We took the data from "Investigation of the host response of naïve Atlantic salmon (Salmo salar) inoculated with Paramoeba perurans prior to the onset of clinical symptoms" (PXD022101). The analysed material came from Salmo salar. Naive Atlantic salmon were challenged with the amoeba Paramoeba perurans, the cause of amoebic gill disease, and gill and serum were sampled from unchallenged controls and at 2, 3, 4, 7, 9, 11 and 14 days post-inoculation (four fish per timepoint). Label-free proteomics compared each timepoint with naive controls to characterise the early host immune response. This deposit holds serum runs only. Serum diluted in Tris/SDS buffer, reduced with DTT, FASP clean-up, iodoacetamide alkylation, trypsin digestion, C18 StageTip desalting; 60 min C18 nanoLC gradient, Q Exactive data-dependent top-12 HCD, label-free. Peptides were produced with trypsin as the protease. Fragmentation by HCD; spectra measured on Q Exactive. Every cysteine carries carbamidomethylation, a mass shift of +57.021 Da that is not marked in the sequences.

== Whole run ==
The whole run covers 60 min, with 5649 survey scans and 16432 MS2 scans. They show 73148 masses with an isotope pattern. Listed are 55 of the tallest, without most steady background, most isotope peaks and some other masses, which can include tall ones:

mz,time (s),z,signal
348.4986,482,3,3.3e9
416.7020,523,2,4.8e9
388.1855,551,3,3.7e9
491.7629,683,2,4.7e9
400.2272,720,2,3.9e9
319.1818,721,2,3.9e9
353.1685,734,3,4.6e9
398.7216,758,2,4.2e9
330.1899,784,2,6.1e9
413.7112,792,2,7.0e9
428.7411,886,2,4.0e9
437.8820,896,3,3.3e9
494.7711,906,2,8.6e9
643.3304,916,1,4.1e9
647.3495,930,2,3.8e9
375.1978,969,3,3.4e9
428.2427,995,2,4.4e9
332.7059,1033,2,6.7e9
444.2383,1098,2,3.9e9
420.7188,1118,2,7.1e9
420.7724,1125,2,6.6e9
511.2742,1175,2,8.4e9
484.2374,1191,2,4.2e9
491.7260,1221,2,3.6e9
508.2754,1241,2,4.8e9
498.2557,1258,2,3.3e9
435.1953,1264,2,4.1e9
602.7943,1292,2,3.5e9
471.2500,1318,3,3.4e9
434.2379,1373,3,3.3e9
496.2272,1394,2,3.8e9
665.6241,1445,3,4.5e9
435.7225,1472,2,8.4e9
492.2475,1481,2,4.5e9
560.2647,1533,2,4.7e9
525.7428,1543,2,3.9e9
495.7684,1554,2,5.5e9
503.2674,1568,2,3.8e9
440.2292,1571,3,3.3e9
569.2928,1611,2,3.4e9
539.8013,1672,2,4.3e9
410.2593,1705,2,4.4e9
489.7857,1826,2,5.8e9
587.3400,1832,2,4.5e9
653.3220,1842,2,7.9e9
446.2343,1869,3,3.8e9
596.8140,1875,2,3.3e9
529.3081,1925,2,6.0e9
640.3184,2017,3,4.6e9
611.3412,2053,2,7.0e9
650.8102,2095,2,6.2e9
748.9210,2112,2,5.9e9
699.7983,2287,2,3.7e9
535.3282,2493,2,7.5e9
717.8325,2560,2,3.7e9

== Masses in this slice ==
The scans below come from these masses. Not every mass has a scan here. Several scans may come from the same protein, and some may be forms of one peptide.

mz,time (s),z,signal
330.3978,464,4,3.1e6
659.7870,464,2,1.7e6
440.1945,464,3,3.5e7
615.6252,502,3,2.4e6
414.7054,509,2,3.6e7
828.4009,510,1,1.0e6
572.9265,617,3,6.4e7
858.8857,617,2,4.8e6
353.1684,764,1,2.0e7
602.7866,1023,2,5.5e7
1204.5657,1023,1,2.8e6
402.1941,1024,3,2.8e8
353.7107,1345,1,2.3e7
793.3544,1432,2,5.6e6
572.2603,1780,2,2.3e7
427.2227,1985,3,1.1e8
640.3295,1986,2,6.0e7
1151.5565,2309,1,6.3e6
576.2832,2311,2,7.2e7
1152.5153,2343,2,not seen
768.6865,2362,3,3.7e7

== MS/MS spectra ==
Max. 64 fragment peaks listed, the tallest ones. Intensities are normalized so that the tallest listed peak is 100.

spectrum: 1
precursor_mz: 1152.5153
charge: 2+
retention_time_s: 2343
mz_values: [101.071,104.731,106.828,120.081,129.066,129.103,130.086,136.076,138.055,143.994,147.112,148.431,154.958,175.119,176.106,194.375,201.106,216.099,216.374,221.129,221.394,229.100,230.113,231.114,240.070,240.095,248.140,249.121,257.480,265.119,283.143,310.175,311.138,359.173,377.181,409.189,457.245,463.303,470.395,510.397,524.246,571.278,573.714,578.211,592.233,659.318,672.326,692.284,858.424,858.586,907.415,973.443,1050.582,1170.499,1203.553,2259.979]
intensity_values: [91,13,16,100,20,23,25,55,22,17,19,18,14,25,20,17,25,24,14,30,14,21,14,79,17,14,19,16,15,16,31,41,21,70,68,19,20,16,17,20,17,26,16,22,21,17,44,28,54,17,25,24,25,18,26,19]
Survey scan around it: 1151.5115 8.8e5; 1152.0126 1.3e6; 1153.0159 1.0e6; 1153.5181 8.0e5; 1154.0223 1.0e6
Plausible peptides:
#1 FTQFYENTATENSVTNFYK (0.90)
Ion assignments: 120.081 is imm. F, 101.071 is imm. Q, 231.114 is b2-H2O+, 359.173 is b3-H2O+, 377.181 is b3+, 136.076 is imm. Y, 858.424 is y7+, 672.326 is y5+, 310.175 is y2+, 283.143 is internal-FY-CO, 221.129 is a2+, 1203.553 is b10+, 571.278 is y4+, 130.086 is y1-NH3+, 129.103 is y1-H2O+, 311.138 is internal-FY, 457.245 is y3+, 147.112 is y1+, 524.246 is b4+, 249.121 is b2+, 230.113 is internal-TQ

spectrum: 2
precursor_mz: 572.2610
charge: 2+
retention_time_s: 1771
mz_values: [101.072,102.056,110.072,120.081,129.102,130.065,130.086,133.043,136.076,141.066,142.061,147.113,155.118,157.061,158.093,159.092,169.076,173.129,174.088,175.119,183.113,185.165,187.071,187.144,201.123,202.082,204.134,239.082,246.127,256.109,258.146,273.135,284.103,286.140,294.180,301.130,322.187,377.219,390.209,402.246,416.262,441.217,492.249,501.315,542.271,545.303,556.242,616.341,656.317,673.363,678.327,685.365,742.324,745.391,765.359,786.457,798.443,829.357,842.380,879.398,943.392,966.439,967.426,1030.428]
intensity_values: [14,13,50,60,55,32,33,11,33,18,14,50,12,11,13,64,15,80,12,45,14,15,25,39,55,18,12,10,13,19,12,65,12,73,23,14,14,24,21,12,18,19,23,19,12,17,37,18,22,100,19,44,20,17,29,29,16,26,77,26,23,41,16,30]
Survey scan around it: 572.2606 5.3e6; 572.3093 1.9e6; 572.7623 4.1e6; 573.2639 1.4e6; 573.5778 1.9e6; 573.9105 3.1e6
Plausible peptides:
#1 ISNSWDM[Oxidation]FK (0.99)
Ion assignments: 173.129 is a2+, 159.092 is imm. W, 120.081 is imm. F, 201.123 is b2+, 129.102 is y1-H2O+, 147.113 is y1+, 966.439 is y8-CH4SO+, 556.242 is y4+, 130.086 is y1-NH3+, 1030.428 is y8+, 765.359 is y6-CH4SO+, 829.357 is y6+, 879.398 is y7-CH4SO+, 377.219 is y3-CH4SO+, 943.392 is y7+, 294.180 is y2+, 492.249 is y4-CH4SO+, 742.324 is y5+, 441.217 is y3+, 678.327 is y5-CH4SO+, 183.113 is b2-H2O+

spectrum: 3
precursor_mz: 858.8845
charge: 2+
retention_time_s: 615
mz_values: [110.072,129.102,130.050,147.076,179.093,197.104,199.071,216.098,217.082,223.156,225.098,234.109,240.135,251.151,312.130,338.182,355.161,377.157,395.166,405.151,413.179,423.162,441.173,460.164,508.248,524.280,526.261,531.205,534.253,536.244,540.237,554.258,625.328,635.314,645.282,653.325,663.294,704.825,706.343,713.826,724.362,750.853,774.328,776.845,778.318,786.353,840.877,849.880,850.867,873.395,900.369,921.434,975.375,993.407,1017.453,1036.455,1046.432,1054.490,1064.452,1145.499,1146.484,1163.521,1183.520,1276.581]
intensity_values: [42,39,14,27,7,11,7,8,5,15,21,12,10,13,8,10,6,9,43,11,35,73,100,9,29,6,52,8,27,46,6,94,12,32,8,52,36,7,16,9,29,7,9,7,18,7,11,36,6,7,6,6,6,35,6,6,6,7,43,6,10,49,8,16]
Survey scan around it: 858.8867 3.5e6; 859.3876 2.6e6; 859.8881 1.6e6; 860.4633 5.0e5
Plausible peptides:
#1 ESSHIVASQDEKDGSQ (0.99)
Ion assignments: 441.173 is b4+, 554.258 is b5+, 423.162 is b4-H2O+, 653.325 is b6+, 526.261 is a5+, 1163.521 is y11+, 536.244 is b5-H2O+, 1064.452 is y10+, 110.072 is imm. H, 849.880 is parent-H2O++, 663.294 is y6+, 993.407 is y9+, 413.179 is a4+, 635.314 is b6-H2O+, 724.362 is b7+, 534.253 is y5+, 147.076 is y1+, 225.098 is internal-SH, 778.318 is y7+, 706.343 is b7-H2O+, 223.156 is internal-HI-CO, 130.050 is y1-NH3+, 251.151 is internal-HI, 234.109 is y2+, 625.328 is a6+, 197.104 is internal-SH-CO, 1146.484 is y11-NH3+, 338.182 is internal-SHI, 713.826 is b13++, 460.164 is internal-SQDE, 1183.520 is b11+, 312.130 is internal-SSH, 216.098 is y2-H2O+, 645.282 is y6-H2O+, 750.853 is y14++, 776.845 is b15-H2O++, 704.825 is b13-H2O++, 199.071 is b2-H2O+, 1054.490 is b10+, 1046.432 is y10-H2O+, 1145.499 is y11-H2O+, 921.434 is b9-H2O+, 217.082 is b2+

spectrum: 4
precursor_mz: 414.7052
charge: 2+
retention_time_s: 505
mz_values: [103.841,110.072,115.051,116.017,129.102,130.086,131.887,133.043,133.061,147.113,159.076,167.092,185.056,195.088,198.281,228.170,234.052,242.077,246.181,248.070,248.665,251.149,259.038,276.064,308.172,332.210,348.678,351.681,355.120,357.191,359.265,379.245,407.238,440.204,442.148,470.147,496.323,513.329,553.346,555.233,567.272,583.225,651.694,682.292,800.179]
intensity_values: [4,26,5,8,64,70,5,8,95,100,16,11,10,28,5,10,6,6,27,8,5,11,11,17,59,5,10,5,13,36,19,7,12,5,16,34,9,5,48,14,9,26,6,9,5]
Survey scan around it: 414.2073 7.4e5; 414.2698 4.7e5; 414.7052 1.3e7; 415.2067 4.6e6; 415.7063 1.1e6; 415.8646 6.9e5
Plausible peptides:
#1 DCGHLVK (0.99)
Ion assignments: 147.113 is y1+, 130.086 is y1-NH3+, 129.102 is y1-H2O+, 308.172 is internal-GHL, 553.346 is y5+, 357.191 is y6++, 470.147 is b4+, 195.088 is internal-GH, 246.181 is y2+, 583.225 is b5+, 110.072 is imm. H, 359.265 is y3+, 276.064 is b2+, 442.148 is a4+, 555.233 is a5+, 355.120 is internal-CGH, 407.238 is internal-GHLV, 251.149 is internal-HL, 167.092 is internal-GH-CO, 228.170 is y2-H2O+, 348.678 is y6-NH3++, 682.292 is b6+, 496.323 is y4+, 133.043 is imm. C(cam), 248.070 is a2+, 248.665 is y4++

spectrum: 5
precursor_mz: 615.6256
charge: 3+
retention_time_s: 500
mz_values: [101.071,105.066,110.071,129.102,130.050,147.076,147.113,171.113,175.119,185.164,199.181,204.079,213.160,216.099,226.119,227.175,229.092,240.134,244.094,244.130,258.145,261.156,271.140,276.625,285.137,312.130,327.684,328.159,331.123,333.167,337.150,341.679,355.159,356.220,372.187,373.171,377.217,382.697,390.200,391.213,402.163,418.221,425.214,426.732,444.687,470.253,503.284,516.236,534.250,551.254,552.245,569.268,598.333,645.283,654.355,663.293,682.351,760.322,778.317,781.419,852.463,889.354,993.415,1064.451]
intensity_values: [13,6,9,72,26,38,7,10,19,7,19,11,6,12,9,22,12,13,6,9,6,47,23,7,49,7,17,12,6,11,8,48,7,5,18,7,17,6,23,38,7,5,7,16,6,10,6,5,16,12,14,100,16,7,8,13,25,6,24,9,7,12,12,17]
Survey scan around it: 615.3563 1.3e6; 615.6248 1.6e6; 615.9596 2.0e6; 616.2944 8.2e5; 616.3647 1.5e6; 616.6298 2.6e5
Relative to scan 3, the neutral mass is about 128.10 Da heavier. Shared peaks include scan 3's y1+, y5+, y6+, y7+, y9+ and y10+. Shifted by that mass: that scan's b4+ to 569.268 (b5+ here), b5+ to 682.351 (b6+ here), b6+ to 781.419 (b7+ here), b7+ to 852.463 (b8+ here).
Plausible peptides:
#1 KESSHIVASQDEKDGSQ (0.99)
Ion assignments: 569.268 is b5+, 285.137 is b5++, 341.679 is b6++, 147.076 is y1+, 391.213 is b7++, 130.050 is y1-NH3+, 682.351 is b6+, 778.317 is y7+, 1064.451 is y10+, 534.250 is y5+, 426.732 is b8++, 552.245 is b5-NH3+, 240.134 is b2-H2O+, 663.293 is y6+, 101.071 is imm. Q, 993.415 is y9+, 551.254 is b5-H2O+, 889.354 is y8-NH3+, 216.099 is y2-H2O+, 333.167 is b6-NH3++, 470.253 is b9++, 171.113 is internal-VA, 110.071 is imm. H, 244.130 is internal-KD, 781.419 is b7+, 654.355 is a6+, 373.171 is internal-DEK, 852.463 is b8+, 425.214 is internal-SSHI, 402.163 is internal-ASQD, 185.164 is internal-IV-CO, 276.625 is b5-NH3++, 355.159 is internal-DEK-H2O, 645.283 is y6-H2O+, 312.130 is internal-SSH, 258.145 is b2+, 382.697 is b7-NH3++, 213.160 is internal-IV, 244.094 is internal-QD, 444.687 is y8-H2O++, 331.123 is internal-SQD, 418.221 is b8-NH3++, 516.236 is y5-H2O+

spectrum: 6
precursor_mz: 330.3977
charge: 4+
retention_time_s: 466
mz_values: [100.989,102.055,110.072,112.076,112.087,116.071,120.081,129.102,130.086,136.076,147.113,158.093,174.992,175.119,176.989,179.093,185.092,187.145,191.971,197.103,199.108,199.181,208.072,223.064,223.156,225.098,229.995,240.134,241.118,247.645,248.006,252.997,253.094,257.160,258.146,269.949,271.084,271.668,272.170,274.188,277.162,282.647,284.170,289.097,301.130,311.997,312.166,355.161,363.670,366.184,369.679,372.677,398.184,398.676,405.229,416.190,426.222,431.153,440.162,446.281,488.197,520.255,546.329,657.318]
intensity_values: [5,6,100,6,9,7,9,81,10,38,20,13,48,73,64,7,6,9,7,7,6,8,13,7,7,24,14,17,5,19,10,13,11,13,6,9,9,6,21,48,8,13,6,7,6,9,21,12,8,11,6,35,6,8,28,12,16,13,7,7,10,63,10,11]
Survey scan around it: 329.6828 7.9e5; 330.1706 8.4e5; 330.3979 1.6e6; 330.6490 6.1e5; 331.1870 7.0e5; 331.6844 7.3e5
Plausible peptides:
#1 KEDDSSHDMVR (0.99)
Ion assignments: 110.072 is imm. H, 175.119 is y1+, 520.255 is y4+, 274.188 is y2+, 372.677 is y6++, 405.229 is y3+, 225.098 is internal-SH, 240.134 is b2-H2O+, 257.160 is y2-NH3+, 158.093 is y1-NH3+, 355.161 is b3-H2O+, 416.190 is y7++, 657.318 is y5+, 253.094 is internal-HD, 488.197 is b4+, 112.087 is imm. R-NH3, 363.670 is y6-H2O++, 197.103 is internal-SH-CO, 258.146 is b2+, 102.055 is imm. E, 241.118 is b2-NH3+

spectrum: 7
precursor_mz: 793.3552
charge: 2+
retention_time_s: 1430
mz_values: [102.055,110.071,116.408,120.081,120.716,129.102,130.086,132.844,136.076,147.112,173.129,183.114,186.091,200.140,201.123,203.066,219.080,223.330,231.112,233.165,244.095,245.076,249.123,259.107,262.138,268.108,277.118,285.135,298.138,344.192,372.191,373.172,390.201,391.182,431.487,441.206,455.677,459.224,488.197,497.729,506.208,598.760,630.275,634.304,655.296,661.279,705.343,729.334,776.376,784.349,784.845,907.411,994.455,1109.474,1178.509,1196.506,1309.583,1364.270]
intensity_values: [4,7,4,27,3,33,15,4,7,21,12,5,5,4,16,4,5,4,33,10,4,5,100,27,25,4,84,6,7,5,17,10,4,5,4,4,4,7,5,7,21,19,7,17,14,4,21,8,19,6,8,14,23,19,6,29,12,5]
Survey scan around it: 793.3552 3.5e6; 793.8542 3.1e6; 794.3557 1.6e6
Plausible peptides:
#1 EFLSDSMAAKDEDK (0.99)
Ion assignments: 249.123 is a2+, 277.118 is b2+, 129.102 is y1-H2O+, 1196.506 is y11+, 120.081 is imm. F, 259.107 is b2-H2O+, 262.138 is y2+, 994.455 is y9+, 147.112 is y1+, 506.208 is y4+, 705.343 is y6+, 776.376 is y7+, 1109.474 is y10+, 598.760 is y11++, 372.191 is b3-H2O+, 634.304 is y5+, 201.123 is internal-LS, 130.086 is y1-NH3+, 655.296 is y12++, 907.411 is y8+, 173.129 is internal-LS-CO, 1309.583 is y12+, 373.172 is y3-H2O+, 784.845 is parent-NH3++, 497.729 is y9++, 459.224 is b4-H2O+, 784.349 is parent-H2O++, 1178.509 is b11-NH3+, 391.182 is y3+, 183.114 is internal-LS-H2O, 488.197 is y4-H2O+, 245.076 is internal-DE, 219.080 is internal-SM, 390.201 is b3+, 661.279 is b6-H2O+, 102.055 is a1+, 203.066 is internal-SD, 200.140 is internal-AK

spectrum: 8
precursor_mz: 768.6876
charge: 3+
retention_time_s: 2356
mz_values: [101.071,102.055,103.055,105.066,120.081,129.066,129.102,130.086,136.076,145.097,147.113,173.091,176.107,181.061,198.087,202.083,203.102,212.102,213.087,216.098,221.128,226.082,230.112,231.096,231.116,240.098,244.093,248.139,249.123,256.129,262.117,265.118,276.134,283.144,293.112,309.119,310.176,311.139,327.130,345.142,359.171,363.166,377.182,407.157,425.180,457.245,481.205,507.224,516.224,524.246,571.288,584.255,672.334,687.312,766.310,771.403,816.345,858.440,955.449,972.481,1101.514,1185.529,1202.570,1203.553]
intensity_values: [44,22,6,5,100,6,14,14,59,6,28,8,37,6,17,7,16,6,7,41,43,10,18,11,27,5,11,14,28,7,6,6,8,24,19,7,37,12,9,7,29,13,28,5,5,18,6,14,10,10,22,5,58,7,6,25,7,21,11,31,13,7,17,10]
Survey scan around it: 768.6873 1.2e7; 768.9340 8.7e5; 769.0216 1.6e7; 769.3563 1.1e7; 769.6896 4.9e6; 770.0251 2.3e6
Same neutral mass as scan 1, at another charge and at about the same time. Recurring here: that scan's b3+, b4+, y1+, y2+, y3+, y4+, y5+ and y7+.
Plausible peptides:
#1 FTQFYENTATENSVTNFYK (0.99)
Ion assignments: 120.081 is imm. F, 136.076 is imm. Y, 672.334 is y5+, 101.071 is imm. Q, 221.128 is a2+, 216.098 is internal-NT, 310.176 is y2+, 972.481 is y8+, 359.171 is b3-H2O+, 147.113 is y1+, 377.182 is b3+, 249.123 is b2+, 231.116 is b2-H2O+, 771.403 is y6+, 283.144 is internal-FY-CO, 102.055 is imm. E, 571.288 is y4+, 858.440 is y7+, 293.112 is internal-YE, 230.112 is internal-TQ, 457.245 is y3+, 198.087 is internal-NT-H2O, 1202.570 is y10+, 203.102 is internal-TE-CO, 129.102 is y1-H2O+, 130.086 is y1-NH3+, 507.224 is b4-NH3+, 248.139 is internal-QF-CO, 363.166 is internal-TNF, 1101.514 is y9+, 311.139 is internal-FY, 231.096 is internal-TE, 244.093 is internal-EN, 955.449 is y8-NH3+, 226.082 is internal-EN-H2O, 524.246 is b4+, 327.130 is internal-ENT-H2O, 173.091 is internal-TA, 276.134 is internal-QF, 1185.529 is b10-H2O+, 213.087 is internal-TE-H2O, 345.142 is internal-ENT, 687.312 is b5+, 202.083 is internal-NS, 265.118 is internal-YE-CO, 212.102 is internal-TQ-H2O, 145.097 is internal-TA-CO, 262.117 is internal-NF, 425.180 is internal-NFY, 407.157 is internal-YEN

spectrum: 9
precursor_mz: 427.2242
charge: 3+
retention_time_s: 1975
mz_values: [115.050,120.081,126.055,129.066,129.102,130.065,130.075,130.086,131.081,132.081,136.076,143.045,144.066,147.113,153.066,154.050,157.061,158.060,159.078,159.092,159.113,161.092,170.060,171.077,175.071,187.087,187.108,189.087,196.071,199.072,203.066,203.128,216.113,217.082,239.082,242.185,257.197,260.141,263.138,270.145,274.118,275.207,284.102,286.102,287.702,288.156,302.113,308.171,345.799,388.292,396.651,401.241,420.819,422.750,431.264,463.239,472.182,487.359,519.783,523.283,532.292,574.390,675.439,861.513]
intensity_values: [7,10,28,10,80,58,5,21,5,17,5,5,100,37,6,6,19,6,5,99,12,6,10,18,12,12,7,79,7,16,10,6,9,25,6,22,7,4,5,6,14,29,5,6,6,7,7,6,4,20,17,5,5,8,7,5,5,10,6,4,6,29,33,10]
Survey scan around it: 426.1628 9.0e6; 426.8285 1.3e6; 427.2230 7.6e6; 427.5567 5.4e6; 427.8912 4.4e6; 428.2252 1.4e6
Plausible peptides:
#1 DTSDWTSVLKK (0.99)
Ion assignments: 159.092 is imm. W, 129.102 is y1-H2O+, 189.087 is a2+, 147.113 is y1+, 675.439 is y6+, 574.390 is y5+, 275.207 is y2+, 217.082 is b2+, 242.185 is internal-LK, 130.086 is y1-NH3+, 388.292 is y3+, 199.072 is b2-H2O+, 274.118 is internal-DW-CO, 175.071 is internal-SD-CO, 159.113 is internal-SV-CO, 203.066 is internal-SD, 487.359 is y4+, 861.513 is y7+, 422.750 is y7-NH3++, 288.156 is internal-TSV, 431.264 is y7++, 187.108 is internal-SV, 257.197 is y2-H2O+, 302.113 is internal-DW, 532.292 is y9++, 286.102 is b3-H2O+, 287.702 is y5++, 270.145 is internal-TSV-H2O, 401.241 is internal-TSVL, 523.283 is y9-H2O++

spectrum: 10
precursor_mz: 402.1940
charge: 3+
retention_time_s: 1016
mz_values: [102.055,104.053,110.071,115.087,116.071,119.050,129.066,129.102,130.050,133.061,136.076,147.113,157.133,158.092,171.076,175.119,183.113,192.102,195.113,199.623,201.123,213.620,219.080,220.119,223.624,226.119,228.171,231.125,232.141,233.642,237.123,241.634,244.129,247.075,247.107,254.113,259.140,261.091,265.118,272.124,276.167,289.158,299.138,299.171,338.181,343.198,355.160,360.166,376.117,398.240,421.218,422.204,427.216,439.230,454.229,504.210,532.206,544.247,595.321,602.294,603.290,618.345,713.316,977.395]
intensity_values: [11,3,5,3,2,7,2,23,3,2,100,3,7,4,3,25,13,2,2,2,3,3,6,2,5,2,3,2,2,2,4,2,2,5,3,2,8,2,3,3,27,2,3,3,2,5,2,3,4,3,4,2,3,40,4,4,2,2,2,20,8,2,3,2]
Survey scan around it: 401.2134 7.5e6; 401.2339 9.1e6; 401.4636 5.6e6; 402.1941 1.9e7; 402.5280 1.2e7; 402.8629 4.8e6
Plausible peptides:
#1 VKDMEYYTR (0.98)
Ion assignments: 136.076 is imm. Y, 439.230 is y3+, 276.167 is y2+, 175.119 is y1+, 602.294 is y4+, 102.055 is imm. E, 259.140 is y2-NH3+, 219.080 is internal-DM-CO, 343.198 is b3+, 247.075 is internal-DM, 158.092 is y1-NH3+, 376.117 is internal-DME, 504.210 is internal-KDME, 421.218 is y3-H2O+, 237.123 is internal-YT-CO, 265.118 is internal-YT, 104.053 is imm. M, 228.171 is b2+, 247.107 is internal-YT-H2O, 544.247 is y8-H2O++, 977.395 is y7+, 244.129 is internal-KD, 422.204 is y3-NH3+, 220.119 is y3++, 261.091 is internal-ME

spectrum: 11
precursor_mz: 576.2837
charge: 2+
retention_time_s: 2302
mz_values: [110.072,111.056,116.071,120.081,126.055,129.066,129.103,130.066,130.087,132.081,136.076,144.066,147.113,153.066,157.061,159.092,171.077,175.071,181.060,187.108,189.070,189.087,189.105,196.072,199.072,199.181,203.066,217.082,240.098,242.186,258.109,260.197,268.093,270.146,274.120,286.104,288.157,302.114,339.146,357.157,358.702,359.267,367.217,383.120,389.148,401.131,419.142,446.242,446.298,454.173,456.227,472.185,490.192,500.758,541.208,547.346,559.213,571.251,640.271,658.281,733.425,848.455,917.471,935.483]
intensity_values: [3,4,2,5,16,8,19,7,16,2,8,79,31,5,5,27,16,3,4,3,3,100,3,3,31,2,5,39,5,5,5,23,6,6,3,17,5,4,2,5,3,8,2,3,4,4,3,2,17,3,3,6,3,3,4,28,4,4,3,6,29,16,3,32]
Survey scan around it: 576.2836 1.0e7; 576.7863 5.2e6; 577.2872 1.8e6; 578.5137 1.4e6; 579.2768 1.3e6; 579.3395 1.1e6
Against scan 9, this peptide measures about 128.10 Da lighter. Recurring here: scan 9's b2+ and y1+. Shifted by that mass: that scan's y3+ to 260.197 (y2+ here), y4+ to 359.267 (y3+ here), y5+ to 446.298 (y4+ here), y6+ to 547.346 (y5+ here), y7+ to 733.425 (y6+ here).
Plausible peptides:
#1 DTSDWTSVLK (0.99)
Ion assignments: 189.087 is a2+, 217.082 is b2+, 935.483 is y8+, 147.113 is y1+, 199.072 is b2-H2O+, 733.425 is y6+, 547.346 is y5+, 159.092 is imm. W, 260.197 is y2+, 129.103 is y1-H2O+, 446.298 is y4+, 286.104 is b3-H2O+, 848.455 is y7+, 130.087 is y1-NH3+, 359.267 is y3+, 270.146 is internal-TSV-H2O, 242.186 is y2-H2O+, 203.066 is internal-SD, 288.157 is internal-TSV, 302.114 is internal-DW, 389.148 is internal-SDW, 401.131 is b4-H2O+, 917.471 is y8-H2O+, 175.071 is internal-SD-CO, 358.702 is y6-NH3++, 419.142 is b4+, 490.192 is internal-TSDW, 274.120 is internal-DW-CO, 187.108 is internal-SV, 367.217 is y6++

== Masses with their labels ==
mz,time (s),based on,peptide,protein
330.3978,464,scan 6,KEDDSSHDMVR,EGF-like domain-containing protein (A0A1S3S0Q1)
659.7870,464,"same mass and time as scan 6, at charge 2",KEDDSSHDMVR,EGF-like domain-containing protein (A0A1S3S0Q1)
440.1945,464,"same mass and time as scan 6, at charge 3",KEDDSSHDMVR,EGF-like domain-containing protein (A0A1S3S0Q1)
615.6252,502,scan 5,KESSHIVASQDEKDGSQ,Saxitoxin and tetrodotoxin-binding protein 2 (A0A1S3RTD1)
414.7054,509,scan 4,DCGHLVK,Saxitoxin and tetrodotoxin-binding protein 2 (A0A1S3RTD1)
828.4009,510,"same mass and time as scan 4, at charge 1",DCGHLVK,Saxitoxin and tetrodotoxin-binding protein 2 (A0A1S3RTD1)
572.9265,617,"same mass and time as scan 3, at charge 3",ESSHIVASQDEKDGSQ,Saxitoxin and tetrodotoxin-binding protein 2 (A0A1S3RTD1)
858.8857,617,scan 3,ESSHIVASQDEKDGSQ,Saxitoxin and tetrodotoxin-binding protein 2 (A0A1S3RTD1)
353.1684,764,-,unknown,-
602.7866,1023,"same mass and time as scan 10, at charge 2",VKDMEYYTR,EGF-like domain-containing protein (A0A1S3S0Q1)
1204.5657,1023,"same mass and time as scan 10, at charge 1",VKDMEYYTR,EGF-like domain-containing protein (A0A1S3S0Q1)
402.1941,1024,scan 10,VKDMEYYTR,EGF-like domain-containing protein (A0A1S3S0Q1)
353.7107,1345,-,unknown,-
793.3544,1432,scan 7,EFLSDSMAAKDEDK,EGF-like domain-containing protein (A0A1S3S0Q1)
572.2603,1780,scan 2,ISNSWDM[Oxidation]FK,EGF-like domain-containing protein (A0A1S3S0Q1)
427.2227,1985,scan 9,DTSDWTSVLKK,EGF-like domain-containing protein (A0A1S3S0Q1)
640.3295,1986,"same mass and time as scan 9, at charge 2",DTSDWTSVLKK,EGF-like domain-containing protein (A0A1S3S0Q1)
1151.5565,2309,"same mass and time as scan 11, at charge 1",DTSDWTSVLK,EGF-like domain-containing protein (A0A1S3S0Q1)
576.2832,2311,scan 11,DTSDWTSVLK,EGF-like domain-containing protein (A0A1S3S0Q1)
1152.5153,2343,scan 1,FTQFYENTATENSVTNFYK,EGF-like domain-containing protein (A0A1S3S0Q1)
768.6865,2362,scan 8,FTQFYENTATENSVTNFYK,EGF-like domain-containing protein (A0A1S3S0Q1)

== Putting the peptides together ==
- Scans 1, 2, 6, 7, 8, 9, 10 and 11: 7 peptides of EGF-like domain-containing protein (LOC106606371, A0A1S3S0Q1). These scans cover residues 22-30, 55-65, 143-165, 173-191 and 323-333 of its 512 residues.
- Scans 3, 4 and 5: 3 peptides of Saxitoxin and tetrodotoxin-binding protein 2 (LOC106604696, A0A1S3RTD1). These scans cover residues 24-30 and 187-203 of its 203 residues.